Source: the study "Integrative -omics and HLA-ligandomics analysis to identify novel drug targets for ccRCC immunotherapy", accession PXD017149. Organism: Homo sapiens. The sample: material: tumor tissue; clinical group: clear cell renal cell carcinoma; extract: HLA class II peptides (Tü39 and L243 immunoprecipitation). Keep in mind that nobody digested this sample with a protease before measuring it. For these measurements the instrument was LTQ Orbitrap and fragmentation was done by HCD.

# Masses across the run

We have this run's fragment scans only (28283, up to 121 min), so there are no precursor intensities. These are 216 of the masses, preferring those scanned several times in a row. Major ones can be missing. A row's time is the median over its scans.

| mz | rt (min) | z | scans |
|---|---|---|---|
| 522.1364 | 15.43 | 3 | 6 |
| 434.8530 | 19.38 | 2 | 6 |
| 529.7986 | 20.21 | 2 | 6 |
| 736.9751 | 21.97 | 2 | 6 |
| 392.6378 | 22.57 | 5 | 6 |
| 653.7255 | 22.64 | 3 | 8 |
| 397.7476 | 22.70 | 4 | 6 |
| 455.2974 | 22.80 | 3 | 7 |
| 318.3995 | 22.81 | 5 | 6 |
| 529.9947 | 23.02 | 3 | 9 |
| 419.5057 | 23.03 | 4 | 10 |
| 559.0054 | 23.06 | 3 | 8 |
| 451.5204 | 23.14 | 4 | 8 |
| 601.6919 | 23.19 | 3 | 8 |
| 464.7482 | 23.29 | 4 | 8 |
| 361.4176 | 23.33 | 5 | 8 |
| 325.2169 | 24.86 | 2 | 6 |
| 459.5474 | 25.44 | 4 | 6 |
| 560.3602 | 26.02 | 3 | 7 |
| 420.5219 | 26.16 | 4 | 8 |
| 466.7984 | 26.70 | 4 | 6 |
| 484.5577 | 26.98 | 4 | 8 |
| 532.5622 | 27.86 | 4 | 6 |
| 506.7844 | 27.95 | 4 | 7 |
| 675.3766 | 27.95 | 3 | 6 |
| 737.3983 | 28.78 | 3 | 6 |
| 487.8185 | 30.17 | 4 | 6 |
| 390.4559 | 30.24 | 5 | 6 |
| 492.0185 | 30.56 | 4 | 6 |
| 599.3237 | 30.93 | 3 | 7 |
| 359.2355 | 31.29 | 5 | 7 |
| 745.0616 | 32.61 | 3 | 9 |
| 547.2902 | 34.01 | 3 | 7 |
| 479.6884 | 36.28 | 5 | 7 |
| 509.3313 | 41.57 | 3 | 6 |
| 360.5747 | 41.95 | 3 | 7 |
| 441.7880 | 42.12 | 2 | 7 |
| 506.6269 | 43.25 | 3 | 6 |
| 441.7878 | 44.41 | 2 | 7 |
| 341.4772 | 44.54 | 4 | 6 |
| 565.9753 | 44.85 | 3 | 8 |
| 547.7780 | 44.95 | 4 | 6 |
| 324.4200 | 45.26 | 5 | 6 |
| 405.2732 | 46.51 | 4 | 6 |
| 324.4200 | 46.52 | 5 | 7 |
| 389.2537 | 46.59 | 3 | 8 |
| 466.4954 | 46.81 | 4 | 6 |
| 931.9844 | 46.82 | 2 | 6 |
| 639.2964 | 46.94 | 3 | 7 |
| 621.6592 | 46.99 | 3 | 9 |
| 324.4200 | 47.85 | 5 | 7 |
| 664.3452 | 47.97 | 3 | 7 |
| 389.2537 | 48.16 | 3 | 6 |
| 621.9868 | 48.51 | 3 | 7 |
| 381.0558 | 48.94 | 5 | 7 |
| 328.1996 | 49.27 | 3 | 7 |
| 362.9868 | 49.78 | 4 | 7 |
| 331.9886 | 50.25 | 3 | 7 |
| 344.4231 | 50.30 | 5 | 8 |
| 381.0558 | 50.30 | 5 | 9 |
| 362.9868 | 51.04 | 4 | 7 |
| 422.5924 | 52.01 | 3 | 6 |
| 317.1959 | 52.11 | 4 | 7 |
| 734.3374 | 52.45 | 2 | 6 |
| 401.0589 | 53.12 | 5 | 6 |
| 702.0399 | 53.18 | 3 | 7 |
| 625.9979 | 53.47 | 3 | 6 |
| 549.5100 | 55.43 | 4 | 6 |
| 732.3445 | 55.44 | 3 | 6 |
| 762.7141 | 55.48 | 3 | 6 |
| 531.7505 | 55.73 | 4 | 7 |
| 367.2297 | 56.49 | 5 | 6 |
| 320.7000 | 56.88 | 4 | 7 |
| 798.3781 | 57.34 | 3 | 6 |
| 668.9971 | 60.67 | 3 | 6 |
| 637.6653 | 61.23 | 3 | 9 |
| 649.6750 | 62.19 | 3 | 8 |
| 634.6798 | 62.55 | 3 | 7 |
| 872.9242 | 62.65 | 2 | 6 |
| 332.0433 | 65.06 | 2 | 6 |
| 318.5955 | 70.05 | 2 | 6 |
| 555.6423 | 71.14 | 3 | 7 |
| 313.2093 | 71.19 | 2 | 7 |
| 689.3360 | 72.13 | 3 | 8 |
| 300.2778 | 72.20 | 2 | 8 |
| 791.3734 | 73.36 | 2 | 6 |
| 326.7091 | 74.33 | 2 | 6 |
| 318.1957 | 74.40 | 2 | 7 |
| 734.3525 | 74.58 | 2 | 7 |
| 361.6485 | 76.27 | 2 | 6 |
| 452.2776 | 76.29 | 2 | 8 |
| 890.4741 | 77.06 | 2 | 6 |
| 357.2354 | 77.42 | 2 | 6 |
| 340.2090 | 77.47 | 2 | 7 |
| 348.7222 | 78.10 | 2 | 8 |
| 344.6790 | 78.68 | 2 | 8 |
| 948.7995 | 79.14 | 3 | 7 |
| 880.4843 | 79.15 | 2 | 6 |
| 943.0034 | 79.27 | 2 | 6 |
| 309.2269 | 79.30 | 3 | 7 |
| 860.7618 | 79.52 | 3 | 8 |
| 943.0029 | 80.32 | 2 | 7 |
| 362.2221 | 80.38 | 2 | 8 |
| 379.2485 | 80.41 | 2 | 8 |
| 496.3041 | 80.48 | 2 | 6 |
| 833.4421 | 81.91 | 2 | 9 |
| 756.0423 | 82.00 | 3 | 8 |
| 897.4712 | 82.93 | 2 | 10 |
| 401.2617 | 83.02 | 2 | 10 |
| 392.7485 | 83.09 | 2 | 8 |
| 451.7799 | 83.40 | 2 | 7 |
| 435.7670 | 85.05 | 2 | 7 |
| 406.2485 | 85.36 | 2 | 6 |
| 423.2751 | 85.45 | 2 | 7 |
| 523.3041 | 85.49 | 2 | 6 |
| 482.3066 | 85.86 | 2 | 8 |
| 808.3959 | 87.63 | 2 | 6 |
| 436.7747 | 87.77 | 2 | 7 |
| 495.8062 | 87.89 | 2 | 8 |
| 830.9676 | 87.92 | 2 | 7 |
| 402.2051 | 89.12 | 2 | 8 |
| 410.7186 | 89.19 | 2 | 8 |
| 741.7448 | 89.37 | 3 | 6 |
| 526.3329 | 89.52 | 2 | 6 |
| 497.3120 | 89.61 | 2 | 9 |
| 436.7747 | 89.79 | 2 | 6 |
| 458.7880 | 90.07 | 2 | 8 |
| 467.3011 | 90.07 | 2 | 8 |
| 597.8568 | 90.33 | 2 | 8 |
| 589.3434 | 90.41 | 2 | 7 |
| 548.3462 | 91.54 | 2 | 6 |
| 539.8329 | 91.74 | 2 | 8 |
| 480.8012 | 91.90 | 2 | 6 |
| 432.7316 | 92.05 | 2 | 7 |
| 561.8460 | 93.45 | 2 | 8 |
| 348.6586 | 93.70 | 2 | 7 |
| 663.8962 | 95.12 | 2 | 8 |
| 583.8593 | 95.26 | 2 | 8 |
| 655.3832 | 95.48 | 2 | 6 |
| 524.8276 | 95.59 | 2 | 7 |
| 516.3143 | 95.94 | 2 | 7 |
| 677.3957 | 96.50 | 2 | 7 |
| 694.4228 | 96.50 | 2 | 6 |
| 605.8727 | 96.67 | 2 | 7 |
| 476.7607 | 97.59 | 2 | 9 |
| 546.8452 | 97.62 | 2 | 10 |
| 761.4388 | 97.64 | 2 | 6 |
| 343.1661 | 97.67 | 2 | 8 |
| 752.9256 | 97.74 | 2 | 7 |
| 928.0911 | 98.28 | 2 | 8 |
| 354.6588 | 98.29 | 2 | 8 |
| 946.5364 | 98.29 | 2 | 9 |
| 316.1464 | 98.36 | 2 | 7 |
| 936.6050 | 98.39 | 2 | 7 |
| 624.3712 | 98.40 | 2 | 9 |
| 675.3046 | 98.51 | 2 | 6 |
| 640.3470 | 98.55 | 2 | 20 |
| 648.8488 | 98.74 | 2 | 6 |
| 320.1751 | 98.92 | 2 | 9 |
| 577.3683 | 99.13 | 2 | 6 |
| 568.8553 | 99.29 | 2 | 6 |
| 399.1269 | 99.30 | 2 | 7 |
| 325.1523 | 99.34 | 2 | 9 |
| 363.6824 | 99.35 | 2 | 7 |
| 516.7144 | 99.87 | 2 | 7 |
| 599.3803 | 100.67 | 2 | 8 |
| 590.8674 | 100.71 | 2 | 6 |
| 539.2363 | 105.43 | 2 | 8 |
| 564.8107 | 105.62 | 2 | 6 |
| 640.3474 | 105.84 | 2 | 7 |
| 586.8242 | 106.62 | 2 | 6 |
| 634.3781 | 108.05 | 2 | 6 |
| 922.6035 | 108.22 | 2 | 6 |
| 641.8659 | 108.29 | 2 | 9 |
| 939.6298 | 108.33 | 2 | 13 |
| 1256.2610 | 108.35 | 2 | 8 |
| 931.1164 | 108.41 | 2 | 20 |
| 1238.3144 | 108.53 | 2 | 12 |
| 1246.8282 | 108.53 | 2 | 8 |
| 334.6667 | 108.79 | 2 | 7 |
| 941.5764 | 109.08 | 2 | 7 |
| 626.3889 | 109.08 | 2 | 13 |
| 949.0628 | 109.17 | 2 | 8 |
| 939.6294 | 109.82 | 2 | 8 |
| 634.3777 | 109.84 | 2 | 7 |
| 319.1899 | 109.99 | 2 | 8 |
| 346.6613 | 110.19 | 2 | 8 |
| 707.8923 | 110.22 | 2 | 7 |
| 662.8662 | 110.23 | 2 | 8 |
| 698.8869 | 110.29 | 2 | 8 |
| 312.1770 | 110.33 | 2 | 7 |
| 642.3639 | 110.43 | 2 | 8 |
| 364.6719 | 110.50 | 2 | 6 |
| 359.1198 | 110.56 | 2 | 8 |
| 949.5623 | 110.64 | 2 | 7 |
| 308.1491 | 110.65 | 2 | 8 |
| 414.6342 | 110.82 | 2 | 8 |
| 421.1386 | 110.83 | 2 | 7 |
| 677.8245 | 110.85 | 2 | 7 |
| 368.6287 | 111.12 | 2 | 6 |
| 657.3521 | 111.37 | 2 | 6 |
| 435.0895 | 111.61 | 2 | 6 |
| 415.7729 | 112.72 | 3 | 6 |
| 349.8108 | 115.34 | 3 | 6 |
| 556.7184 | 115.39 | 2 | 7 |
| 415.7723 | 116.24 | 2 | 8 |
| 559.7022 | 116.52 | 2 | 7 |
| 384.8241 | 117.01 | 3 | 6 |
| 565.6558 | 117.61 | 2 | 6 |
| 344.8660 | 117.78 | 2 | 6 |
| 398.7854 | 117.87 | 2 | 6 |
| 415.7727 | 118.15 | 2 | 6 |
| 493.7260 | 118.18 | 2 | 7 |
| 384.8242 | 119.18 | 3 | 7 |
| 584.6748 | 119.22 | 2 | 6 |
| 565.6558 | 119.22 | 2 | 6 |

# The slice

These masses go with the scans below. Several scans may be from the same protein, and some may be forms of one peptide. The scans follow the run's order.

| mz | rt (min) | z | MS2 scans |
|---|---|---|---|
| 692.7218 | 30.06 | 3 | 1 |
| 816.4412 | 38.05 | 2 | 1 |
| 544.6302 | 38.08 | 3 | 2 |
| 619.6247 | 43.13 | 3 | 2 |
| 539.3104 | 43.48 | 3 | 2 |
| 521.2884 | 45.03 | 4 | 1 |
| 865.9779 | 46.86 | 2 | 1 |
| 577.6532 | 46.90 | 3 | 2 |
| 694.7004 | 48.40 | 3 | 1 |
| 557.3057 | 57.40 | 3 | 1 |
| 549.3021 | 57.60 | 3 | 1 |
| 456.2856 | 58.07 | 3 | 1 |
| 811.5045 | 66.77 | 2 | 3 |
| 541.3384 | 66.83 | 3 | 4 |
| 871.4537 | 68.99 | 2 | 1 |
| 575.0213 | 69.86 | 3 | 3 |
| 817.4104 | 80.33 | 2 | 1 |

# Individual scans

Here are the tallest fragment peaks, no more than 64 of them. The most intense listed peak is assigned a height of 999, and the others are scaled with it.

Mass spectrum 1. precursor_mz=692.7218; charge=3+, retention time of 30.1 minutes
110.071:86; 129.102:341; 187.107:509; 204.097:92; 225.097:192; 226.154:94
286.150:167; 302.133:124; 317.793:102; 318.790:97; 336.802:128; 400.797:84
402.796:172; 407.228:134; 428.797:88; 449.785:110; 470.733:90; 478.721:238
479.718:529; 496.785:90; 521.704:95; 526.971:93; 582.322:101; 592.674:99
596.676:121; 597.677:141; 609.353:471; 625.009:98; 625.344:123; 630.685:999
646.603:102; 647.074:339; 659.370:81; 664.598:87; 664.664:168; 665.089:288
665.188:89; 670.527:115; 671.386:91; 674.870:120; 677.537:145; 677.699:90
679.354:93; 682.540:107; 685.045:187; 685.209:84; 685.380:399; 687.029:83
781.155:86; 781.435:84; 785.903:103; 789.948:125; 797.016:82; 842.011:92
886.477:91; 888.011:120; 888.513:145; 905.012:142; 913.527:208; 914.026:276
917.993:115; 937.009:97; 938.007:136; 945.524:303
Possible sequences:
- KPARRKRLPEM[+15.9949]AQPVDPA	0.60
- something unlisted	0.40
Protein: Angiopoietin-related protein 4 (ANGPTL4, Q9BY76), if the peptide is right
Peak assignments:
110.071:86 (?); 129.102:341 (?); 187.107:509 (y2+); 204.097:92 (?); 225.097:192 (?); 226.154:94 (b2+)
286.150:167 (?); 302.133:124 (y3+); 317.793:102 (?); 318.790:97 (?); 336.802:128 (?); 400.797:84 (?)
402.796:172 (?); 407.228:134 (?); 428.797:88 (?); 449.785:110 (?); 470.733:90 (?); 478.721:238 (?)
479.718:529 (?); 496.785:90 (?); 521.704:95 (?); 526.971:93 (?); 582.322:101 (?); 592.674:99 (?)
596.676:121 (?); 597.677:141 (?); 609.353:471 (?); 625.009:98 (?); 625.344:123 (?); 630.685:999 (?)
646.603:102 (?); 647.074:339 (?); 659.370:81 (?); 664.598:87 (?); 664.664:168 (?); 665.089:288 (?)
665.188:89 (?); 670.527:115 (?); 671.386:91 (precursor-CH4SO+++); 674.870:120 (?); 677.537:145 (?); 677.699:90 (?)
679.354:93 (?); 682.540:107 (?); 685.045:187 (?); 685.209:84 (?); 685.380:399 (?); 687.029:83 (?)
781.155:86 (?); 781.435:84 (b13-NH3++); 785.903:103 (?); 789.948:125 (b13++); 797.016:82 (?); 842.011:92 (?)
886.477:91 (?); 888.011:120 (b15++); 888.513:145 (b15++ isotope); 905.012:142 (?); 913.527:208 (?); 914.026:276 (?)
917.993:115 (?); 937.009:97 (b16-NH3++); 938.007:136 (?); 945.524:303 (b16++)

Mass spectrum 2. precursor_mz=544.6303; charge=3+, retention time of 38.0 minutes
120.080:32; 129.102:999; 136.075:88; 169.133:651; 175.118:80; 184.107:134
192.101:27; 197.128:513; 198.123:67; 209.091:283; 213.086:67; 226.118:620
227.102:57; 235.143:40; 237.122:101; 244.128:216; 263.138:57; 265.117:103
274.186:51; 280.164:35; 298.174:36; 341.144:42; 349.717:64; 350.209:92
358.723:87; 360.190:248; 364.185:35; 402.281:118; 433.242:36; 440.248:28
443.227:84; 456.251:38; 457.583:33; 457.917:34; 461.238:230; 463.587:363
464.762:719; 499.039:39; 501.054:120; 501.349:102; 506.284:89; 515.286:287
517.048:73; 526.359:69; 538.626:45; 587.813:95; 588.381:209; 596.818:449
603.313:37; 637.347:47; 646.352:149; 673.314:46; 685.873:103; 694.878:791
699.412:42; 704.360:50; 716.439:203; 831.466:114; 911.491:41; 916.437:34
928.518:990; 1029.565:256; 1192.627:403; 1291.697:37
Possible sequences:
- DKPVYTPDQSVKVR	0.99
Protein: Complement C5 (C5, P01031)
Peak assignments:
120.080:32 (?); 129.102:999 (?); 136.075:88 (immonium Y); 169.133:651 (internal PV-CO); 175.118:80 (y1+); 184.107:134 (?)
192.101:27 (?); 197.128:513 (internal PV); 198.123:67 (?); 209.091:283 (?); 213.086:67 (internal PD); 226.118:620 (b2-H2O+)
227.102:57 (b2-NH3+); 235.143:40 (internal VY-CO); 237.122:101 (internal YT-CO); 244.128:216 (b2+); 263.138:57 (internal VY); 265.117:103 (internal YT)
274.186:51 (y2+); 280.164:35 (?); 298.174:36 (?); 341.144:42 (internal PDQ); 349.717:64 (y6-H2O++); 350.209:92 (y6-NH3++)
358.723:87 (y6++); 360.190:248 (internal PVY); 364.185:35 (internal VYT); 402.281:118 (y3+); 433.242:36 (?); 440.248:28 (b4+)
443.227:84 (?); 456.251:38 (y8-NH3++); 457.583:33 (?); 457.917:34 (?); 461.238:230 (internal PVYT); 463.587:363 (y12+++)
464.762:719 (y8++); 499.039:39 (?); 501.054:120 (?); 501.349:102 (y4+); 506.284:89 (y9-H2O++); 515.286:287 (y9++)
517.048:73 (?); 526.359:69 (?); 538.626:45 (precursor-H2O+++); 587.813:95 (y10-H2O++); 588.381:209 (y5+); 596.818:449 (y10++)
603.313:37 (b5+); 637.347:47 (y11-H2O++); 646.352:149 (y11++); 673.314:46 (internal PVYTPD); 685.873:103 (y12-H2O++); 694.878:791 (y12++)
699.412:42 (y6-NH3+); 704.360:50 (b6+); 716.439:203 (y6+); 831.466:114 (y7+); 911.491:41 (y8-NH3+); 916.437:34 (b8+)
928.518:990 (y8+); 1029.565:256 (y9+); 1192.627:403 (y10+); 1291.697:37 (y11+)

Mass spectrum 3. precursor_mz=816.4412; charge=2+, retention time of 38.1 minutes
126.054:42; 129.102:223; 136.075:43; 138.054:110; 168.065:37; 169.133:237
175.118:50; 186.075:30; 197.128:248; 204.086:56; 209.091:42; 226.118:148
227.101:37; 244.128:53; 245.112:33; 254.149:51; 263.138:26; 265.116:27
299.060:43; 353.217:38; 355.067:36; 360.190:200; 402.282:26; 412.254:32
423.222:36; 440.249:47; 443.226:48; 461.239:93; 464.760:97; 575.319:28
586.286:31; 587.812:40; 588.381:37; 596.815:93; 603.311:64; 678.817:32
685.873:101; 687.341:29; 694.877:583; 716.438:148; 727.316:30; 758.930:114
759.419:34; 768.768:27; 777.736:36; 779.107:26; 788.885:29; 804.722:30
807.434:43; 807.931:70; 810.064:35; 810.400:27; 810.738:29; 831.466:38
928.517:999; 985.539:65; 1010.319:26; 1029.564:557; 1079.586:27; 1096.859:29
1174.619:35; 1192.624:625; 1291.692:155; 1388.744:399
The same neutral mass as scan 2, in a different charge state and at about the same time. Shared peaks include scan 2's y7+, y8+, y8++, y9+, y10+, y10++, y11+ and y12++.
Possible sequences:
- DKPVYTPDQSVKVR	0.99
Protein: Complement C5 (C5, P01031)
Peak assignments:
126.054:42 (?); 129.102:223 (?); 136.075:43 (immonium Y); 138.054:110 (?); 168.065:37 (?); 169.133:237 (internal PV-CO)
175.118:50 (y1+); 186.075:30 (?); 197.128:248 (internal PV); 204.086:56 (?); 209.091:42 (?); 226.118:148 (b2-H2O+)
227.101:37 (b2-NH3+); 244.128:53 (b2+); 245.112:33 (?); 254.149:51 (?); 263.138:26 (internal VY); 265.116:27 (internal YT)
299.060:43 (?); 353.217:38 (?); 355.067:36 (?); 360.190:200 (internal PVY); 402.282:26 (y3+); 412.254:32 (a4+)
423.222:36 (b4-NH3+); 440.249:47 (b4+); 443.226:48 (?); 461.239:93 (internal PVYT); 464.760:97 (y8++); 575.319:28 (a5+)
586.286:31 (b5-NH3+); 587.812:40 (y10-H2O++); 588.381:37 (y5+); 596.815:93 (y10++); 603.311:64 (b5+); 678.817:32 (?)
685.873:101 (y12-H2O++); 687.341:29 (?); 694.877:583 (y12++); 716.438:148 (y6+); 727.316:30 (?); 758.930:114 (y13++)
759.419:34 (?); 768.768:27 (?); 777.736:36 (?); 779.107:26 (?); 788.885:29 (?); 804.722:30 (?)
807.434:43 (precursor-H2O++); 807.931:70 (precursor-NH3++); 810.064:35 (?); 810.400:27 (?); 810.738:29 (?); 831.466:38 (y7+)
928.517:999 (y8+); 985.539:65 (?); 1010.319:26 (?); 1029.564:557 (y9+); 1079.586:27 (?); 1096.859:29 (?)
1174.619:35 (y10-H2O+); 1192.624:625 (y10+); 1291.692:155 (y11+); 1388.744:399 (y12+)

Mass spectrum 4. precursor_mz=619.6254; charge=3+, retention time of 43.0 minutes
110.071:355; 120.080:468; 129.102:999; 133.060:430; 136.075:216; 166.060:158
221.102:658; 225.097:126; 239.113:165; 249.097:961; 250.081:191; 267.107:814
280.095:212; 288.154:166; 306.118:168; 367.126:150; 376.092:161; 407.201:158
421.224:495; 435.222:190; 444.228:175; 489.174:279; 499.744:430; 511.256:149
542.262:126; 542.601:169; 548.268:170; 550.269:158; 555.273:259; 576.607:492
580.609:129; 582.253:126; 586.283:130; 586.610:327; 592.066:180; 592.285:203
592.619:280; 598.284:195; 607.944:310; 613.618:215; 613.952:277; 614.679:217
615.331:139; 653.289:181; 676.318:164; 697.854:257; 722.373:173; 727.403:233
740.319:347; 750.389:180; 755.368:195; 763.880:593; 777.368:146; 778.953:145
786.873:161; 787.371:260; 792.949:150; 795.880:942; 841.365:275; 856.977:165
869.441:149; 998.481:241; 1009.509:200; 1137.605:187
Possible sequences:
- EHGIRFFETSAKSSM[+15.9949]N	0.99
Protein: Ras-related protein Rab-13 (RAB13, P51153)
Peak assignments:
110.071:355 (immonium H); 120.080:468 (immonium F); 129.102:999 (?); 133.060:430 (y1+); 136.075:216 (?); 166.060:158 (?)
221.102:658 (?); 225.097:126 (?); 239.113:165 (a2+); 249.097:961 (b2-H2O+); 250.081:191 (?); 267.107:814 (b2+)
280.095:212 (y2+); 288.154:166 (b5-H2O++); 306.118:168 (b3-H2O+); 367.126:150 (y3+); 376.092:161 (?); 407.201:158 (?)
421.224:495 (?); 435.222:190 (b7-H2O++); 444.228:175 (b7++); 489.174:279 (?); 499.744:430 (b8-H2O++); 511.256:149 (?)
542.262:126 (?); 542.601:169 (?); 548.268:170 (?); 550.269:158 (b9-H2O++); 555.273:259 (?); 576.607:492 (y15+++)
580.609:129 (?); 582.253:126 (y5+); 586.283:130 (?); 586.610:327 (?); 592.066:180 (?); 592.285:203 (?)
592.619:280 (?); 598.284:195 (precursor-CH4SO+++); 607.944:310 (?); 613.618:215 (precursor-H2O+++); 613.952:277 (precursor-NH3+++); 614.679:217 (?)
615.331:139 (?); 653.289:181 (y6+); 676.318:164 (y7-CH4SO+); 697.854:257 (?); 722.373:173 (b6-H2O+); 727.403:233 (?)
740.319:347 (y7+); 750.389:180 (?); 755.368:195 (?); 763.880:593 (y14-CH4SO++); 777.368:146 (y8-CH4SO+); 778.953:145 (?)
786.873:161 (y14-H2O++); 787.371:260 (y14-NH3++); 792.949:150 (?); 795.880:942 (y14++); 841.365:275 (y8+); 856.977:165 (?)
869.441:149 (b7-H2O+); 998.481:241 (b8-H2O+); 1009.509:200 (?); 1137.605:187 (?)

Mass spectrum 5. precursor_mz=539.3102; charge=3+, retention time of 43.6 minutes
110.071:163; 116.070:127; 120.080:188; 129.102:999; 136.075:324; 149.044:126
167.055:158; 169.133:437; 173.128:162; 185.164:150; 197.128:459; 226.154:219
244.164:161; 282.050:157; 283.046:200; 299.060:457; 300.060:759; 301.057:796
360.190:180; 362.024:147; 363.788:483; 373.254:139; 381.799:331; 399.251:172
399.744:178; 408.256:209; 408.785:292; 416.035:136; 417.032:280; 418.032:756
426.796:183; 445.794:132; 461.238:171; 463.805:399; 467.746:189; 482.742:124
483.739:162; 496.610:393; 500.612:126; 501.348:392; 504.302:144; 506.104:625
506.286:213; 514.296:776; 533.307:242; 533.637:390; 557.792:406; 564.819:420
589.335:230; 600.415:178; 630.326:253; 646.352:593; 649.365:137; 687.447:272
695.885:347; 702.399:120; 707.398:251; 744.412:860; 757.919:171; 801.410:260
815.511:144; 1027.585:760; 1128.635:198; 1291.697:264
Possible sequences:
- KPVYTPDQSVKVRV	0.99
Protein: Complement C5 (C5, P01031)
Peak assignments:
110.071:163 (?); 116.070:127 (?); 120.080:188 (?); 129.102:999 (?); 136.075:324 (immonium Y); 149.044:126 (?)
167.055:158 (?); 169.133:437 (?); 173.128:162 (?); 185.164:150 (?); 197.128:459 (?); 226.154:219 (b2+)
244.164:161 (?); 282.050:157 (?); 283.046:200 (?); 299.060:457 (?); 300.060:759 (?); 301.057:796 (?)
360.190:180 (internal PVY); 362.024:147 (?); 363.788:483 (?); 373.254:139 (y3+); 381.799:331 (?); 399.251:172 (y7-H2O++)
399.744:178 (y7-NH3++); 408.256:209 (y7++); 408.785:292 (?); 416.035:136 (?); 417.032:280 (?); 418.032:756 (?)
426.796:183 (?); 445.794:132 (?); 461.238:171 (internal PVYT); 463.805:399 (?); 467.746:189 (?); 482.742:124 (?)
483.739:162 (?); 496.610:393 (y13+++); 500.612:126 (?); 501.348:392 (y4+); 504.302:144 (?); 506.104:625 (?)
506.286:213 (?); 514.296:776 (y9++); 533.307:242 (precursor-H2O+++); 533.637:390 (precursor-NH3+++); 557.792:406 (?); 564.819:420 (y10++)
589.335:230 (b5+); 600.415:178 (y5+); 630.326:253 (?); 646.352:593 (y11++); 649.365:137 (?); 687.447:272 (y6+)
695.885:347 (y12++); 702.399:120 (?); 707.398:251 (?); 744.412:860 (y13++); 757.919:171 (?); 801.410:260 (b7+)
815.511:144 (y7+); 1027.585:760 (y9+); 1128.635:198 (y10+); 1291.697:264 (y11+)

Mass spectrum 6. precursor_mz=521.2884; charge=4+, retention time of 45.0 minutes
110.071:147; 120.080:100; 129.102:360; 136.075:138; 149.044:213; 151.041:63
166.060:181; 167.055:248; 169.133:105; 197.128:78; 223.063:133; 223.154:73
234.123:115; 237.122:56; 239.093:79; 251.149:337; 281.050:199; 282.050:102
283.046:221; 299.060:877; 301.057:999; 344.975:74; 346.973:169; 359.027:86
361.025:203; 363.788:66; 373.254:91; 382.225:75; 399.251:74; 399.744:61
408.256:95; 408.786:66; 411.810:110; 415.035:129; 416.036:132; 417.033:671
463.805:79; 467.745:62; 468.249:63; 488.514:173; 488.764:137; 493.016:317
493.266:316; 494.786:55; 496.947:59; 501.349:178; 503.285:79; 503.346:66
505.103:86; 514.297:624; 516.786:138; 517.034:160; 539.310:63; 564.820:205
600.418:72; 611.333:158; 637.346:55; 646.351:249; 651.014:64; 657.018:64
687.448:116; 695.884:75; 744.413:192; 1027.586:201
Relative to scan 5, this peptide measures about 466.22 Da heavier. Shared peaks include that scan's y6+, y7++, y9+, y9++, y10++, y11++, y12++ and y13++.
Possible sequences:
- IHTDKPVYTPDQSVKVRV	0.99
Protein: Complement C5 (C5, P01031)
Peak assignments:
110.071:147 (immonium H); 120.080:100 (?); 129.102:360 (?); 136.075:138 (immonium Y); 149.044:213 (?); 151.041:63 (?)
166.060:181 (?); 167.055:248 (?); 169.133:105 (?); 197.128:78 (?); 223.063:133 (?); 223.154:73 (a2+)
234.123:115 (?); 237.122:56 (?); 239.093:79 (?); 251.149:337 (b2+); 281.050:199 (?); 282.050:102 (?)
283.046:221 (?); 299.060:877 (?); 301.057:999 (?); 344.975:74 (?); 346.973:169 (?); 359.027:86 (?)
361.025:203 (?); 363.788:66 (?); 373.254:91 (y3+); 382.225:75 (?); 399.251:74 (y7-H2O++); 399.744:61 (y7-NH3++)
408.256:95 (y7++); 408.786:66 (?); 411.810:110 (?); 415.035:129 (?); 416.036:132 (?); 417.033:671 (?)
463.805:79 (?); 467.745:62 (?); 468.249:63 (?); 488.514:173 (?); 488.764:137 (?); 493.016:317 (y17++++)
493.266:316 (y17++++ isotope); 494.786:55 (?); 496.947:59 (?); 501.349:178 (y4+); 503.285:79 (?); 503.346:66 (?)
505.103:86 (?); 514.297:624 (y9++); 516.786:138 (precursor-H2O++++); 517.034:160 (precursor-NH3++++); 539.310:63 (y14+++); 564.820:205 (y10++)
600.418:72 (y5+); 611.333:158 (y16+++); 637.346:55 (y11-H2O++); 646.351:249 (y11++); 651.014:64 (?); 657.018:64 (y17+++)
687.448:116 (y6+); 695.884:75 (y12++); 744.413:192 (y13++); 1027.586:201 (y9+)

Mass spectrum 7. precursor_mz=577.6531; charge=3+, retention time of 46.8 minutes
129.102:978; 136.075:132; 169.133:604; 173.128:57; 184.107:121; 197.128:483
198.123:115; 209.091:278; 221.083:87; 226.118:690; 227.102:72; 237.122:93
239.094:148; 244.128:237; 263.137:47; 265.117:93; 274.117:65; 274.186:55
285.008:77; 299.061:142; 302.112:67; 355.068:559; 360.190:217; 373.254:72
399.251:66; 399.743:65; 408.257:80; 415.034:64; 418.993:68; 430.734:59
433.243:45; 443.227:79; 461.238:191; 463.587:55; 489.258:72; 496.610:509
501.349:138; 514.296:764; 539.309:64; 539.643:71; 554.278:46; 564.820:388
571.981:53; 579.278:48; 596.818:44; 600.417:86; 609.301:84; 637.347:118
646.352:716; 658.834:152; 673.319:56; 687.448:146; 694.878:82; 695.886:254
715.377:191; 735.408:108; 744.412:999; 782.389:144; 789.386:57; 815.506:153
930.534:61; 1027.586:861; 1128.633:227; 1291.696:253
Compared with scan 2, the neutral mass is about 99.07 Da heavier. Shared peaks include that scan's b2+. Shifted by that mass: scan 2's y1+ to 274.186 (y2+ here), y2+ to 373.254 (y3+ here), y3+ to 501.349 (y4+ here), y4+ to 600.417 (y5+ here), y5+ to 687.448 (y6+ here).
Possible sequences:
- DKPVYTPDQSVKVRV	0.99
Protein: Complement C5 (C5, P01031)
Peak assignments:
129.102:978 (?); 136.075:132 (immonium Y); 169.133:604 (internal PV-CO); 173.128:57 (?); 184.107:121 (?); 197.128:483 (internal PV)
198.123:115 (?); 209.091:278 (?); 221.083:87 (?); 226.118:690 (b2-H2O+); 227.102:72 (b2-NH3+); 237.122:93 (internal YT-CO)
239.094:148 (?); 244.128:237 (b2+); 263.137:47 (internal VY); 265.117:93 (internal YT); 274.117:65 (?); 274.186:55 (y2+)
285.008:77 (?); 299.061:142 (?); 302.112:67 (?); 355.068:559 (?); 360.190:217 (internal PVY); 373.254:72 (y3+)
399.251:66 (y7-H2O++); 399.743:65 (y7-NH3++); 408.257:80 (y7++); 415.034:64 (?); 418.993:68 (?); 430.734:59 (?)
433.243:45 (?); 443.227:79 (?); 461.238:191 (internal PVYT); 463.587:55 (?); 489.258:72 (?); 496.610:509 (y13+++)
501.349:138 (y4+); 514.296:764 (y9++); 539.309:64 (y14+++); 539.643:71 (y14+++ isotope); 554.278:46 (?); 564.820:388 (y10++)
571.981:53 (precursor-NH3+++); 579.278:48 (?); 596.818:44 (?); 600.417:86 (y5+); 609.301:84 (?); 637.347:118 (y11-H2O++)
646.352:716 (y11++); 658.834:152 (?); 673.319:56 (internal PVYTPD); 687.448:146 (y6+); 694.878:82 (?); 695.886:254 (y12++)
715.377:191 (?); 735.408:108 (y13-H2O++); 744.412:999 (y13++); 782.389:144 (?); 789.386:57 (?); 815.506:153 (y7+)
930.534:61 (y8+); 1027.586:861 (y9+); 1128.633:227 (y10+); 1291.696:253 (y11+)

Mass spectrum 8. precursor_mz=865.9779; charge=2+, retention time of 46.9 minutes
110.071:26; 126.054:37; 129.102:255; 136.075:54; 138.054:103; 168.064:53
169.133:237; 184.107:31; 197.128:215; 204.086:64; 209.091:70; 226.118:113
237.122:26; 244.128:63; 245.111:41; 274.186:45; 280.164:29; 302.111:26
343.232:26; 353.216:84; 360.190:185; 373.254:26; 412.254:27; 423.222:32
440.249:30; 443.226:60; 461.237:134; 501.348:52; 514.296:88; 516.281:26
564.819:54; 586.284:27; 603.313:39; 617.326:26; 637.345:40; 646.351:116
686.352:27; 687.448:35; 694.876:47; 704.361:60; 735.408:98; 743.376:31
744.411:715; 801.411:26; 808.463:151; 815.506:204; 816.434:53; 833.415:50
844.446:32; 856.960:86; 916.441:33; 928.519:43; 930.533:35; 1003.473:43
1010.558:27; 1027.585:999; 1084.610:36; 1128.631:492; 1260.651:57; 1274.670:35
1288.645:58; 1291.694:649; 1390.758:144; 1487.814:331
The same neutral mass as scan 7, at another charge and at about the same time. Recurring here: scan 7's y8+, y9+, y9++, y10+, y10++, y11+, y11++ and y13++.
Possible sequences:
- DKPVYTPDQSVKVRV	0.99
Protein: Complement C5 (C5, P01031)
Peak assignments:
110.071:26 (?); 126.054:37 (?); 129.102:255 (?); 136.075:54 (immonium Y); 138.054:103 (?); 168.064:53 (?)
169.133:237 (internal PV-CO); 184.107:31 (?); 197.128:215 (internal PV); 204.086:64 (?); 209.091:70 (?); 226.118:113 (b2-H2O+)
237.122:26 (?); 244.128:63 (b2+); 245.111:41 (?); 274.186:45 (y2+); 280.164:29 (?); 302.111:26 (?)
343.232:26 (?); 353.216:84 (?); 360.190:185 (internal PVY); 373.254:26 (y3+); 412.254:27 (a4+); 423.222:32 (b4-NH3+)
440.249:30 (b4+); 443.226:60 (?); 461.237:134 (internal PVYT); 501.348:52 (y4+); 514.296:88 (y9++); 516.281:26 (?)
564.819:54 (y10++); 586.284:27 (b5-NH3+); 603.313:39 (b5+); 617.326:26 (?); 637.345:40 (y11-H2O++); 646.351:116 (y11++)
686.352:27 (b6-H2O+); 687.448:35 (y6+); 694.876:47 (?); 704.361:60 (b6+); 735.408:98 (y13-H2O++); 743.376:31 (?)
744.411:715 (y13++); 801.411:26 (b7+); 808.463:151 (y14++); 815.506:204 (y7+); 816.434:53 (?); 833.415:50 (?)
844.446:32 (?); 856.960:86 (precursor-H2O++); 916.441:33 (b8+); 928.519:43 (?); 930.533:35 (y8+); 1003.473:43 (?)
1010.558:27 (y9-NH3+); 1027.585:999 (y9+); 1084.610:36 (?); 1128.631:492 (y10+); 1260.651:57 (?); 1274.670:35 (y11-NH3+)
1288.645:58 (?); 1291.694:649 (y11+); 1390.758:144 (y12+); 1487.814:331 (y13+)

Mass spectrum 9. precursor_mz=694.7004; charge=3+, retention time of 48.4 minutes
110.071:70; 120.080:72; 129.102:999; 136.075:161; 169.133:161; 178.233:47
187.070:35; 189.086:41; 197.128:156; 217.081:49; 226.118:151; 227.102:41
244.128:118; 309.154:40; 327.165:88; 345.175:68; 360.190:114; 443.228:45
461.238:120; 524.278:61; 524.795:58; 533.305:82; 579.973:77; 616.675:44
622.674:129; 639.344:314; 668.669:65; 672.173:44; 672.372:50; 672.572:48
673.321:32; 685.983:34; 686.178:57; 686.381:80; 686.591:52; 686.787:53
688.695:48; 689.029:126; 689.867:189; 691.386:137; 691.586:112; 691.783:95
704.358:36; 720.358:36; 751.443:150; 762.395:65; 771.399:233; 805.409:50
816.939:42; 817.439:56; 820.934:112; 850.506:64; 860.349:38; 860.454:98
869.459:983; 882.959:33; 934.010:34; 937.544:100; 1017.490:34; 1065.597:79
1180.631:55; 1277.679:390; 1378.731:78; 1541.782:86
Possible sequences:
- TDKPVYTPDQSVKVRVYS	0.99
Protein: Complement C5 (C5, P01031)
Peak assignments:
110.071:70 (?); 120.080:72 (?); 129.102:999 (?); 136.075:161 (immonium Y); 169.133:161 (internal PV-CO); 178.233:47 (?)
187.070:35 (?); 189.086:41 (a2+); 197.128:156 (internal PV); 217.081:49 (b2+); 226.118:151 (?); 227.102:41 (?)
244.128:118 (internal DK); 309.154:40 (?); 327.165:88 (b3-H2O+); 345.175:68 (b3+); 360.190:114 (internal PVY); 443.228:45 (?)
461.238:120 (internal PVYT); 524.278:61 (y4+); 524.795:58 (y9-NH3++); 533.305:82 (y9++); 579.973:77 (y15+++); 616.675:44 (?)
622.674:129 (y16+++); 639.344:314 (y11++); 668.669:65 (?); 672.173:44 (?); 672.372:50 (?); 672.572:48 (?)
673.321:32 (internal PVYTPD); 685.983:34 (?); 686.178:57 (?); 686.381:80 (?); 686.591:52 (?); 686.787:53 (?)
688.695:48 (precursor-H2O+++); 689.029:126 (precursor-NH3+++); 689.867:189 (y12++); 691.386:137 (?); 691.586:112 (?); 691.783:95 (?)
704.358:36 (b6+); 720.358:36 (?); 751.443:150 (y6+); 762.395:65 (y13-H2O++); 771.399:233 (y13++); 805.409:50 (b7+)
816.939:42 (?); 817.439:56 (?); 820.934:112 (y14++); 850.506:64 (y7+); 860.349:38 (?); 860.454:98 (y15-H2O++)
869.459:983 (y15++); 882.959:33 (?); 934.010:34 (?); 937.544:100 (y8+); 1017.490:34 (b9+); 1065.597:79 (y9+)
1180.631:55 (y10+); 1277.679:390 (y11+); 1378.731:78 (y12+); 1541.782:86 (y13+)

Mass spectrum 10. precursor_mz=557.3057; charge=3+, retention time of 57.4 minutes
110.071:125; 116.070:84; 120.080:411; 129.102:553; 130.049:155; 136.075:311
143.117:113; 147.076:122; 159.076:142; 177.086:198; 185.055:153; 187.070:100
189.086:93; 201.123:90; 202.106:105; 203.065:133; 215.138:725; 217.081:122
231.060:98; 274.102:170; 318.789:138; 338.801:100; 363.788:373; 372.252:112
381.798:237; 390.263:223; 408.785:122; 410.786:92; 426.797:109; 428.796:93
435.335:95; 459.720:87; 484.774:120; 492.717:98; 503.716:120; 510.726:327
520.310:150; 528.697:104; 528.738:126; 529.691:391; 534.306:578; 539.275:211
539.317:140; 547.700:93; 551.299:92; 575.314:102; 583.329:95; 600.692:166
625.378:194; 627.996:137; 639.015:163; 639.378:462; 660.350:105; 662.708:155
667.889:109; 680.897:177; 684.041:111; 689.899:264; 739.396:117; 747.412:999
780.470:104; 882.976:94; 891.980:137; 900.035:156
Possible sequences:
- RPLPRFNSVPLTDTG	0.90
Protein: Macrophage colony-stimulating factor 1 (CSF1, P09603)
Peak assignments:
110.071:125 (?); 116.070:84 (?); 120.080:411 (immonium F); 129.102:553 (?); 130.049:155 (?); 136.075:311 (?)
143.117:113 (?); 147.076:122 (?); 159.076:142 (y2-H2O+); 177.086:198 (y2+); 185.055:153 (?); 187.070:100 (?)
189.086:93 (?); 201.123:90 (?); 202.106:105 (?); 203.065:133 (?); 215.138:725 (?); 217.081:122 (?)
231.060:98 (?); 274.102:170 (y3-H2O+); 318.789:138 (?); 338.801:100 (?); 363.788:373 (?); 372.252:112 (?)
381.798:237 (?); 390.263:223 (?); 408.785:122 (?); 410.786:92 (?); 426.797:109 (?); 428.796:93 (?)
435.335:95 (?); 459.720:87 (?); 484.774:120 (b8++); 492.717:98 (?); 503.716:120 (?); 510.726:327 (?)
520.310:150 (?); 528.697:104 (?); 528.738:126 (?); 529.691:391 (?); 534.306:578 (b9++); 539.275:211 (?)
539.317:140 (?); 547.700:93 (?); 551.299:92 (precursor-H2O+++); 575.314:102 (?); 583.329:95 (?); 600.692:166 (?)
625.378:194 (?); 627.996:137 (?); 639.015:163 (?); 639.378:462 (b11++); 660.350:105 (?); 662.708:155 (?)
667.889:109 (?); 680.897:177 (b12-H2O++); 684.041:111 (?); 689.899:264 (b12++); 739.396:117 (?); 747.412:999 (b13++)
780.470:104 (?); 882.976:94 (?); 891.980:137 (?); 900.035:156 (?)

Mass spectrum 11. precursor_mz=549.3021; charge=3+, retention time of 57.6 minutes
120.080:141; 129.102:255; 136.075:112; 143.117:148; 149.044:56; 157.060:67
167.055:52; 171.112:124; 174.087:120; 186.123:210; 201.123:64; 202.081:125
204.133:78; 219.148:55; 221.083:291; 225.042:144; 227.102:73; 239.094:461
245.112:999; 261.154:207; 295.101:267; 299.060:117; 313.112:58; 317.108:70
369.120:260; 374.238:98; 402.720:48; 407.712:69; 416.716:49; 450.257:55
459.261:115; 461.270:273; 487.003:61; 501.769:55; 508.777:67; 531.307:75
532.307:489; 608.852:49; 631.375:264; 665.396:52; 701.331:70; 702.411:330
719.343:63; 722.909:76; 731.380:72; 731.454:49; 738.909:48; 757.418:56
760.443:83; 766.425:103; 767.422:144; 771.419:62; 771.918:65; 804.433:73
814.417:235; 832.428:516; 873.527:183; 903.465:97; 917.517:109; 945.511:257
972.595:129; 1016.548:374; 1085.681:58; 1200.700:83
Possible sequences:
- NSDLVIRAKFVGTPE	0.90
Protein: Metalloproteinase inhibitor 1 (TIMP1, P01033)
Peak assignments:
120.080:141 (immonium F); 129.102:255 (?); 136.075:112 (?); 143.117:148 (?); 149.044:56 (?); 157.060:67 (?)
167.055:52 (?); 171.112:124 (?); 174.087:120 (a2+); 186.123:210 (?); 201.123:64 (?); 202.081:125 (b2+)
204.133:78 (?); 219.148:55 (?); 221.083:291 (?); 225.042:144 (?); 227.102:73 (y2-H2O+); 239.094:461 (?)
245.112:999 (y2+); 261.154:207 (?); 295.101:267 (?); 299.060:117 (?); 313.112:58 (?); 317.108:70 (b3+)
369.120:260 (?); 374.238:98 (?); 402.720:48 (?); 407.712:69 (?); 416.716:49 (?); 450.257:55 (?)
459.261:115 (?); 461.270:273 (?); 487.003:61 (?); 501.769:55 (?); 508.777:67 (?); 531.307:75 (?)
532.307:489 (?); 608.852:49 (y11++); 631.375:264 (?); 665.396:52 (y12++); 701.331:70 (?); 702.411:330 (?)
719.343:63 (?); 722.909:76 (y13++); 731.380:72 (?); 731.454:49 (?); 738.909:48 (?); 757.418:56 (y14-H2O++)
760.443:83 (?); 766.425:103 (y14++); 767.422:144 (?); 771.419:62 (?); 771.918:65 (?); 804.433:73 (?)
814.417:235 (?); 832.428:516 (?); 873.527:183 (?); 903.465:97 (?); 917.517:109 (?); 945.511:257 (?)
972.595:129 (?); 1016.548:374 (?); 1085.681:58 (?); 1200.700:83 (?)

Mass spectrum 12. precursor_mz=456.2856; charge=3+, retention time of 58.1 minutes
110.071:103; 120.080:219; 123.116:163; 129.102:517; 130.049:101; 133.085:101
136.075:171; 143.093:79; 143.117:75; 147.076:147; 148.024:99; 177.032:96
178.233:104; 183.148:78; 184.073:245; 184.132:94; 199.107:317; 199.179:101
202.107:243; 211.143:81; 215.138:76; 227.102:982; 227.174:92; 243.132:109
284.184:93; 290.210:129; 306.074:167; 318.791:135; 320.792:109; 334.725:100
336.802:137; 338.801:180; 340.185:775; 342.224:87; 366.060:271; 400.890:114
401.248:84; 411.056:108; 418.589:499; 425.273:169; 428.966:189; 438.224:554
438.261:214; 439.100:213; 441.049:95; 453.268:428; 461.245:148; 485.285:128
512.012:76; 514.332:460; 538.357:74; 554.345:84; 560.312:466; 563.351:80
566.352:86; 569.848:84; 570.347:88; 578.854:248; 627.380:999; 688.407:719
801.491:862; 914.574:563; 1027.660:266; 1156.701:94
Possible sequences:
- IPEIIIKVRGTQ	0.99
Protein: Coagulation factor XIII A chain (F13A1, P00488)
Peak assignments:
110.071:103 (?); 120.080:219 (?); 123.116:163 (?); 129.102:517 (?); 130.049:101 (y1-NH3+); 133.085:101 (?)
136.075:171 (?); 143.093:79 (?); 143.117:75 (?); 147.076:147 (y1+); 148.024:99 (?); 177.032:96 (?)
178.233:104 (?); 183.148:78 (a2+); 184.073:245 (?); 184.132:94 (?); 199.107:317 (internal PE-CO); 199.179:101 (internal II-CO)
202.107:243 (?); 211.143:81 (b2+); 215.138:76 (internal EI-CO); 227.102:982 (internal PE); 227.174:92 (internal II); 243.132:109 (internal EI)
284.184:93 (?); 290.210:129 (?); 306.074:167 (?); 318.791:135 (?); 320.792:109 (?); 334.725:100 (?)
336.802:137 (?); 338.801:180 (?); 340.185:775 (b3+); 342.224:87 (?); 366.060:271 (?); 400.890:114 (?)
401.248:84 (y7++); 411.056:108 (?); 418.589:499 (y11+++); 425.273:169 (a4+); 428.966:189 (?); 438.224:554 (?)
438.261:214 (?); 439.100:213 (?); 441.049:95 (?); 453.268:428 (b4+); 461.245:148 (y4+); 485.285:128 (?)
512.012:76 (?); 514.332:460 (y9++); 538.357:74 (a5+); 554.345:84 (?); 560.312:466 (y5+); 563.351:80 (?)
566.352:86 (b5+); 569.848:84 (y10-H2O++); 570.347:88 (y10-H2O++ isotope); 578.854:248 (y10++); 627.380:999 (y11++); 688.407:719 (y6+)
801.491:862 (y7+); 914.574:563 (y8+); 1027.660:266 (y9+); 1156.701:94 (y10+)

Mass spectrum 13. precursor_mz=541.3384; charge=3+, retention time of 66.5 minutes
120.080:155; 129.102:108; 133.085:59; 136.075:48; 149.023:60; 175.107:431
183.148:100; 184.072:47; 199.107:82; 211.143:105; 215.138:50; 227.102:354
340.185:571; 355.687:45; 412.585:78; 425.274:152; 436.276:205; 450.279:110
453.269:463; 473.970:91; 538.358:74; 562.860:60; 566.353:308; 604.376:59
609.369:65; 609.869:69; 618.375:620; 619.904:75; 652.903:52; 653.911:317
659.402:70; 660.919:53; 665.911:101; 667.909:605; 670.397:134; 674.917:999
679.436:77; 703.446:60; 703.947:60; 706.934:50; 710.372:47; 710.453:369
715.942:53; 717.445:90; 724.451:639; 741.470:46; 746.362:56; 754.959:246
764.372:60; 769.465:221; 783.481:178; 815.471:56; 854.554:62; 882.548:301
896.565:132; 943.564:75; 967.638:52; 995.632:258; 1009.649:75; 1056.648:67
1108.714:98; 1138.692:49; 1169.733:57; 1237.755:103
Against scan 12, this peptide measures about 255.16 Da heavier. Recurring here: scan 12's b2+, b3+, b4+ and b5+. Shifted by that mass, divided by the ion's charge: scan 12's y5+ to 815.471 (y8+ here), y6+ to 943.564 (y9+ here), y7+ to 1056.648 (y10+ here), y8+ to 1169.733 (y11+ here), y11++ to 754.959 (y14++ here).
Possible sequences:
- IPEIIIKVRGTQVVG	0.99
Protein: Coagulation factor XIII A chain (F13A1, P00488)
Peak assignments:
120.080:155 (?); 129.102:108 (?); 133.085:59 (?); 136.075:48 (?); 149.023:60 (?); 175.107:431 (y2+)
183.148:100 (a2+); 184.072:47 (?); 199.107:82 (internal PE-CO); 211.143:105 (b2+); 215.138:50 (?); 227.102:354 (internal PE)
340.185:571 (b3+); 355.687:45 (?); 412.585:78 (?); 425.274:152 (a4+); 436.276:205 (?); 450.279:110 (?)
453.269:463 (b4+); 473.970:91 (?); 538.358:74 (a5+); 562.860:60 (?); 566.353:308 (b5+); 604.376:59 (?)
609.369:65 (?); 609.869:69 (?); 618.375:620 (?); 619.904:75 (?); 652.903:52 (?); 653.911:317 (?)
659.402:70 (?); 660.919:53 (?); 665.911:101 (b12-H2O++); 667.909:605 (?); 670.397:134 (?); 674.917:999 (b12++)
679.436:77 (b6+); 703.446:60 (?); 703.947:60 (?); 706.934:50 (?); 710.372:47 (?); 710.453:369 (?)
715.942:53 (b13-NH3++); 717.445:90 (?); 724.451:639 (b13++); 741.470:46 (?); 746.362:56 (?); 754.959:246 (y14++)
764.372:60 (?); 769.465:221 (?); 783.481:178 (?); 815.471:56 (y8+); 854.554:62 (?); 882.548:301 (?)
896.565:132 (?); 943.564:75 (y9+); 967.638:52 (?); 995.632:258 (?); 1009.649:75 (?); 1056.648:67 (y10+)
1108.714:98 (?); 1138.692:49 (?); 1169.733:57 (y11+); 1237.755:103 (?)

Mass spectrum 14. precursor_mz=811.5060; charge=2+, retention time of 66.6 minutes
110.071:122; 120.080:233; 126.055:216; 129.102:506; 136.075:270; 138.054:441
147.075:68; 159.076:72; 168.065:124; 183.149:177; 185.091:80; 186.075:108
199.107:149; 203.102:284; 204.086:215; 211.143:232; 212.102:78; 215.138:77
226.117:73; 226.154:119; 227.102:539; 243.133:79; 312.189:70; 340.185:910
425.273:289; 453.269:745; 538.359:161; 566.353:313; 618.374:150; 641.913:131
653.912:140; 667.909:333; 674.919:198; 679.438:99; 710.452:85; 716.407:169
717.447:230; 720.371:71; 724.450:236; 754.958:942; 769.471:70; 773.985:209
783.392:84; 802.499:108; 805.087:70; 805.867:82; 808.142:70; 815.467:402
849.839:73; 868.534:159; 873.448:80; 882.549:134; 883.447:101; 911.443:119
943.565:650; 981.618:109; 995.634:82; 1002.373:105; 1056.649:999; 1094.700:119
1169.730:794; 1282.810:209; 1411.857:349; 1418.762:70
The same neutral mass as scan 13, in a different charge state and at about the same time. The peaks in common include that scan's b6+, b12++, b13++, y8+, y9+, y10+, y11+ and y14++.
Possible sequences:
- IPEIIIKVRGTQVVG	0.99
Protein: Coagulation factor XIII A chain (F13A1, P00488)
Peak assignments:
110.071:122 (?); 120.080:233 (?); 126.055:216 (?); 129.102:506 (?); 136.075:270 (?); 138.054:441 (?)
147.075:68 (?); 159.076:72 (internal GT); 168.065:124 (?); 183.149:177 (a2+); 185.091:80 (?); 186.075:108 (?)
199.107:149 (internal PE-CO); 203.102:284 (?); 204.086:215 (?); 211.143:232 (b2+); 212.102:78 (?); 215.138:77 (internal EI-CO)
226.117:73 (?); 226.154:119 (?); 227.102:539 (internal PE); 243.133:79 (internal EI); 312.189:70 (a3+); 340.185:910 (b3+)
425.273:289 (a4+); 453.269:745 (b4+); 538.359:161 (a5+); 566.353:313 (b5+); 618.374:150 (?); 641.913:131 (y12++)
653.912:140 (?); 667.909:333 (?); 674.919:198 (b12++); 679.438:99 (b6+); 710.452:85 (?); 716.407:169 (y7+)
717.447:230 (?); 720.371:71 (?); 724.450:236 (b13++); 754.958:942 (y14++); 769.471:70 (?); 773.985:209 (b14++)
783.392:84 (?); 802.499:108 (precursor-H2O++); 805.087:70 (?); 805.867:82 (?); 808.142:70 (?); 815.467:402 (y8+)
849.839:73 (?); 868.534:159 (?); 873.448:80 (?); 882.549:134 (?); 883.447:101 (?); 911.443:119 (?)
943.565:650 (y9+); 981.618:109 (?); 995.634:82 (?); 1002.373:105 (?); 1056.649:999 (y10+); 1094.700:119 (?)
1169.730:794 (y11+); 1282.810:209 (y12+); 1411.857:349 (y13+); 1418.762:70 (?)

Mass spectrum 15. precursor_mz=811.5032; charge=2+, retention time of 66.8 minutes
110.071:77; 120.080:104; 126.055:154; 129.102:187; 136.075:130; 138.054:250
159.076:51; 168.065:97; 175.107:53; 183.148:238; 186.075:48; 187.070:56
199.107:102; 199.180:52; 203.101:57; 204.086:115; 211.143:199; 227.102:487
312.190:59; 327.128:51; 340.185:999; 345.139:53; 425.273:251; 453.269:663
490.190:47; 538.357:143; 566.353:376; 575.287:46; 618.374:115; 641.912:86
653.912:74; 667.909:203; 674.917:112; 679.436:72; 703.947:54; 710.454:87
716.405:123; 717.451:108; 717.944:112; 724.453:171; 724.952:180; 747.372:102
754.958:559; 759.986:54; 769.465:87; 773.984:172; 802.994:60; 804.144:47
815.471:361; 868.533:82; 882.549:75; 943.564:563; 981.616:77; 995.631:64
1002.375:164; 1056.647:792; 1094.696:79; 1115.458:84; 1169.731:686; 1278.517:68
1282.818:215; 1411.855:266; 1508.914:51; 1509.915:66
The same neutral mass as scan 13, at another charge and at about the same time. Shared peaks include scan 13's b12++, b13++, y2+, y8+, y9+, y10+, y11+ and y14++.
Possible sequences:
- IPEIIIKVRGTQVVG	0.99
Protein: Coagulation factor XIII A chain (F13A1, P00488)
Peak assignments:
110.071:77 (?); 120.080:104 (?); 126.055:154 (?); 129.102:187 (?); 136.075:130 (?); 138.054:250 (?)
159.076:51 (internal GT); 168.065:97 (?); 175.107:53 (y2+); 183.148:238 (a2+); 186.075:48 (?); 187.070:56 (?)
199.107:102 (internal PE-CO); 199.180:52 (?); 203.101:57 (?); 204.086:115 (?); 211.143:199 (b2+); 227.102:487 (internal PE)
312.190:59 (a3+); 327.128:51 (?); 340.185:999 (b3+); 345.139:53 (?); 425.273:251 (a4+); 453.269:663 (b4+)
490.190:47 (?); 538.357:143 (a5+); 566.353:376 (b5+); 575.287:46 (?); 618.374:115 (?); 641.912:86 (y12++)
653.912:74 (?); 667.909:203 (?); 674.917:112 (b12++); 679.436:72 (b6+); 703.947:54 (?); 710.454:87 (?)
716.405:123 (y7+); 717.451:108 (?); 717.944:112 (?); 724.453:171 (b13++); 724.952:180 (b13++ isotope); 747.372:102 (?)
754.958:559 (y14++); 759.986:54 (?); 769.465:87 (?); 773.984:172 (b14++); 802.994:60 (precursor-NH3++); 804.144:47 (?)
815.471:361 (y8+); 868.533:82 (?); 882.549:75 (?); 943.564:563 (y9+); 981.616:77 (?); 995.631:64 (?)
1002.375:164 (?); 1056.647:792 (y10+); 1094.696:79 (?); 1115.458:84 (?); 1169.731:686 (y11+); 1278.517:68 (?)
1282.818:215 (y12+); 1411.855:266 (y13+); 1508.914:51 (y14+); 1509.915:66 (y14+ isotope)

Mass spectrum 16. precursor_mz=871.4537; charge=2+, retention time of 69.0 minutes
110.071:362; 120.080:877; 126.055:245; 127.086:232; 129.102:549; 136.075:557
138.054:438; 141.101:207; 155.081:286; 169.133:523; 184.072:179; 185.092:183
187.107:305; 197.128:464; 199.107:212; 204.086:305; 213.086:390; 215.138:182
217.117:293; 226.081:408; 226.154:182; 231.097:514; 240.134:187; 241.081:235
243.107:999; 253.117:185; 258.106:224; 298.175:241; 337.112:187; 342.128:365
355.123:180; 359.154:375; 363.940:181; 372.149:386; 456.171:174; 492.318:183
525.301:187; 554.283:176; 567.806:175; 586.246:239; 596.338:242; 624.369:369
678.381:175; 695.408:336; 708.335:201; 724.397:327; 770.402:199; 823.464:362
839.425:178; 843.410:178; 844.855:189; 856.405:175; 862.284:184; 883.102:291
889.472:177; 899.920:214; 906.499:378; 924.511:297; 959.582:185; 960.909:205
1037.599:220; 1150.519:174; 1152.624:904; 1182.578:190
Possible sequences:
- VPVTLNAQTIDVNQET	0.90
Protein: Complement C5 (C5, P01031)
Peak assignments:
110.071:362 (?); 120.080:877 (?); 126.055:245 (?); 127.086:232 (?); 129.102:549 (?); 136.075:557 (?)
138.054:438 (?); 141.101:207 (?); 155.081:286 (?); 169.133:523 (a2+); 184.072:179 (?); 185.092:183 (?)
187.107:305 (?); 197.128:464 (b2+); 199.107:212 (?); 204.086:305 (?); 213.086:390 (?); 215.138:182 (?)
217.117:293 (?); 226.081:408 (?); 226.154:182 (?); 231.097:514 (y2-H2O+); 240.134:187 (?); 241.081:235 (?)
243.107:999 (?); 253.117:185 (?); 258.106:224 (?); 298.175:241 (internal PVT); 337.112:187 (?); 342.128:365 (?)
355.123:180 (?); 359.154:375 (y3-H2O+); 363.940:181 (?); 372.149:386 (internal NQE); 456.171:174 (?); 492.318:183 (b5-H2O+)
525.301:187 (internal PVTLN); 554.283:176 (?); 567.806:175 (?); 586.246:239 (?); 596.338:242 (internal PVTLNA); 624.369:369 (b6+)
678.381:175 (b7-NH3+); 695.408:336 (b7+); 708.335:201 (?); 724.397:327 (?); 770.402:199 (?); 823.464:362 (b8+)
839.425:178 (?); 843.410:178 (?); 844.855:189 (?); 856.405:175 (?); 862.284:184 (?); 883.102:291 (?)
889.472:177 (?); 899.920:214 (?); 906.499:378 (b9-H2O+); 924.511:297 (b9+); 959.582:185 (?); 960.909:205 (?)
1037.599:220 (b10+); 1150.519:174 (?); 1152.624:904 (b11+); 1182.578:190 (?)

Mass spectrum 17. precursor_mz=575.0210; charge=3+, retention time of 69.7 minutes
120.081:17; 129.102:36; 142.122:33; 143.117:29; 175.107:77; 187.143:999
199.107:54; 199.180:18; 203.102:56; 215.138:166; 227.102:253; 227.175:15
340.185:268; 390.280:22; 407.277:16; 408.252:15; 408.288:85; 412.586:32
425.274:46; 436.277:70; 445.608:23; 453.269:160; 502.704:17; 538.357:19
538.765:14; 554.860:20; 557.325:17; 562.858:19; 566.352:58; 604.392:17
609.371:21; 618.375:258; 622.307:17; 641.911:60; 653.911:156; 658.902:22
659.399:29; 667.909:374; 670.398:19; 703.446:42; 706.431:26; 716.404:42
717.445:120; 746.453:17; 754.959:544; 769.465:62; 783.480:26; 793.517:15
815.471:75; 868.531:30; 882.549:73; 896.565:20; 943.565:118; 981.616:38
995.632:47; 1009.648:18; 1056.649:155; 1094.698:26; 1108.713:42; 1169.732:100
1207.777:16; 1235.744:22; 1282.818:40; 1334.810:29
Compared with scan 14, this peptide measures about 101.04 Da heavier. The peaks in common include that scan's y7+, y8+, y9+, y10+, y11+, y12+, y12++ and y14++.
Possible sequences:
- TIPEIIIKVRGTQVVG	0.99
Protein: Coagulation factor XIII A chain (F13A1, P00488)
Peak assignments:
120.081:17 (?); 129.102:36 (?); 142.122:33 (?); 143.117:29 (?); 175.107:77 (y2+); 187.143:999 (a2+)
199.107:54 (internal PE-CO); 199.180:18 (internal II-CO); 203.102:56 (?); 215.138:166 (b2+); 227.102:253 (internal PE); 227.175:15 (internal II)
340.185:268 (internal IPE); 390.280:22 (?); 407.277:16 (?); 408.252:15 (?); 408.288:85 (?); 412.586:32 (?)
425.274:46 (?); 436.277:70 (?); 445.608:23 (?); 453.269:160 (internal IPEI); 502.704:17 (?); 538.357:19 (?)
538.765:14 (?); 554.860:20 (?); 557.325:17 (?); 562.858:19 (?); 566.352:58 (internal PEIII); 604.392:17 (?)
609.371:21 (?); 618.375:258 (?); 622.307:17 (?); 641.911:60 (y12++); 653.911:156 (?); 658.902:22 (?)
659.399:29 (?); 667.909:374 (?); 670.398:19 (?); 703.446:42 (?); 706.431:26 (y13++); 716.404:42 (y7+)
717.445:120 (?); 746.453:17 (y14-NH3++); 754.959:544 (y14++); 769.465:62 (?); 783.480:26 (?); 793.517:15 (?)
815.471:75 (y8+); 868.531:30 (?); 882.549:73 (?); 896.565:20 (?); 943.565:118 (y9+); 981.616:38 (?)
995.632:47 (?); 1009.648:18 (?); 1056.649:155 (y10+); 1094.698:26 (?); 1108.713:42 (?); 1169.732:100 (y11+)
1207.777:16 (?); 1235.744:22 (?); 1282.818:40 (y12+); 1334.810:29 (?)

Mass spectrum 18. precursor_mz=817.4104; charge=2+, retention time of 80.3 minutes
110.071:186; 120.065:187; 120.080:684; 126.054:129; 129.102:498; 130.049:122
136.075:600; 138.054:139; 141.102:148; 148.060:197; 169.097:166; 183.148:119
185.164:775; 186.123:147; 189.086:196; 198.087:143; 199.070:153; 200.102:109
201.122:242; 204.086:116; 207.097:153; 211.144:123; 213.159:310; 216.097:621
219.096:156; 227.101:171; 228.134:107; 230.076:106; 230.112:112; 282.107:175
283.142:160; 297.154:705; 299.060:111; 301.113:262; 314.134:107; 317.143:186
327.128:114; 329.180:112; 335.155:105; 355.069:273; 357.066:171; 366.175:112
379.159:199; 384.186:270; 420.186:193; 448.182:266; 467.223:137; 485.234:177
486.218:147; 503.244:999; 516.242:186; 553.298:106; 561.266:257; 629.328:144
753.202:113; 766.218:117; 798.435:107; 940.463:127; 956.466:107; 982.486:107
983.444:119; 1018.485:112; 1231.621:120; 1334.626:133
Possible sequences:
- ADNFLLENTLPAQST	0.99
Protein: Complement C5 (C5, P01031)
Peak assignments:
110.071:186 (?); 120.065:187 (y1+); 120.080:684 (immonium F); 126.054:129 (?); 129.102:498 (?); 130.049:122 (?)
136.075:600 (?); 138.054:139 (?); 141.102:148 (?); 148.060:197 (?); 169.097:166 (?); 183.148:119 (?)
185.164:775 (?); 186.123:147 (?); 189.086:196 (y2-H2O+); 198.087:143 (?); 199.070:153 (?); 200.102:109 (?)
201.122:242 (?); 204.086:116 (?); 207.097:153 (y2+); 211.144:123 (?); 213.159:310 (?); 216.097:621 (?)
219.096:156 (?); 227.101:171 (?); 228.134:107 (?); 230.076:106 (?); 230.112:112 (?); 282.107:175 (?)
283.142:160 (?); 297.154:705 (internal PAQ); 299.060:111 (?); 301.113:262 (b3+); 314.134:107 (?); 317.143:186 (y3-H2O+)
327.128:114 (?); 329.180:112 (internal NTL); 335.155:105 (y3+); 355.069:273 (?); 357.066:171 (?); 366.175:112 (?)
379.159:199 (?); 384.186:270 (internal PAQS); 420.186:193 (a4+); 448.182:266 (b4+); 467.223:137 (?); 485.234:177 (y5-H2O+)
486.218:147 (y5-NH3+); 503.244:999 (y5+); 516.242:186 (?); 553.298:106 (?); 561.266:257 (b5+); 629.328:144 (?)
753.202:113 (?); 766.218:117 (?); 798.435:107 (?); 940.463:127 (?); 956.466:107 (?); 982.486:107 (?)
983.444:119 (?); 1018.485:112 (b9+); 1231.621:120 (?); 1334.626:133 (?)

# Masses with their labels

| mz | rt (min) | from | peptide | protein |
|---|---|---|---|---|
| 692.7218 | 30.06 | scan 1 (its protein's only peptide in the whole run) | KPARRKRLPEM[+15.9949]AQPVDPA (uncertain) | ANGPTL4, if the peptide is right (rests on one peptide) |
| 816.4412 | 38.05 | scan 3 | DKPVYTPDQSVKVR | C5 |
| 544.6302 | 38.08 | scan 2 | DKPVYTPDQSVKVR | C5 |
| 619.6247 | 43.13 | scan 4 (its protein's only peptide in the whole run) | EHGIRFFETSAKSSM[+15.9949]N | RAB13 (rests on one peptide) |
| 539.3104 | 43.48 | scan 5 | KPVYTPDQSVKVRV | C5 |
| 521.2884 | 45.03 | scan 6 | IHTDKPVYTPDQSVKVRV | C5 |
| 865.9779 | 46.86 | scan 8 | DKPVYTPDQSVKVRV | C5 |
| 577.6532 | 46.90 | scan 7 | DKPVYTPDQSVKVRV | C5 |
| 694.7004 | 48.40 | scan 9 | TDKPVYTPDQSVKVRVYS | C5 |
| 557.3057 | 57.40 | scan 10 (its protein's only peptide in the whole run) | RPLPRFNSVPLTDTG | CSF1 (rests on one peptide) |
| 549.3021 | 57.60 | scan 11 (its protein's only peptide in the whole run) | NSDLVIRAKFVGTPE | TIMP1 (rests on one peptide) |
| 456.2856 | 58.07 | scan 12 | IPEIIIKVRGTQ | F13A1 |
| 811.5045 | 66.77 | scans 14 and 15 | IPEIIIKVRGTQVVG | F13A1 |
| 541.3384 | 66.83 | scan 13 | IPEIIIKVRGTQVVG | F13A1 |
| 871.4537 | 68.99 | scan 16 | VPVTLNAQTIDVNQET | C5 |
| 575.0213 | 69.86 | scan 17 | TIPEIIIKVRGTQVVG | F13A1 |
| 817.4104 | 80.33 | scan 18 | ADNFLLENTLPAQST | C5 |

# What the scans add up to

- Scans 2, 3, 5, 6, 7, 8, 9, 16 and 18: 7 peptides of Complement C5 (C5, P01031). These scans cover residues 128-147, 386-401 and 1171-1185 of its 1676 residues.
- Scans 12, 13, 14, 15 and 17: 3 peptides of Coagulation factor XIII A chain (F13A1, P00488). These scans cover residues 629-644 of its 732 residues.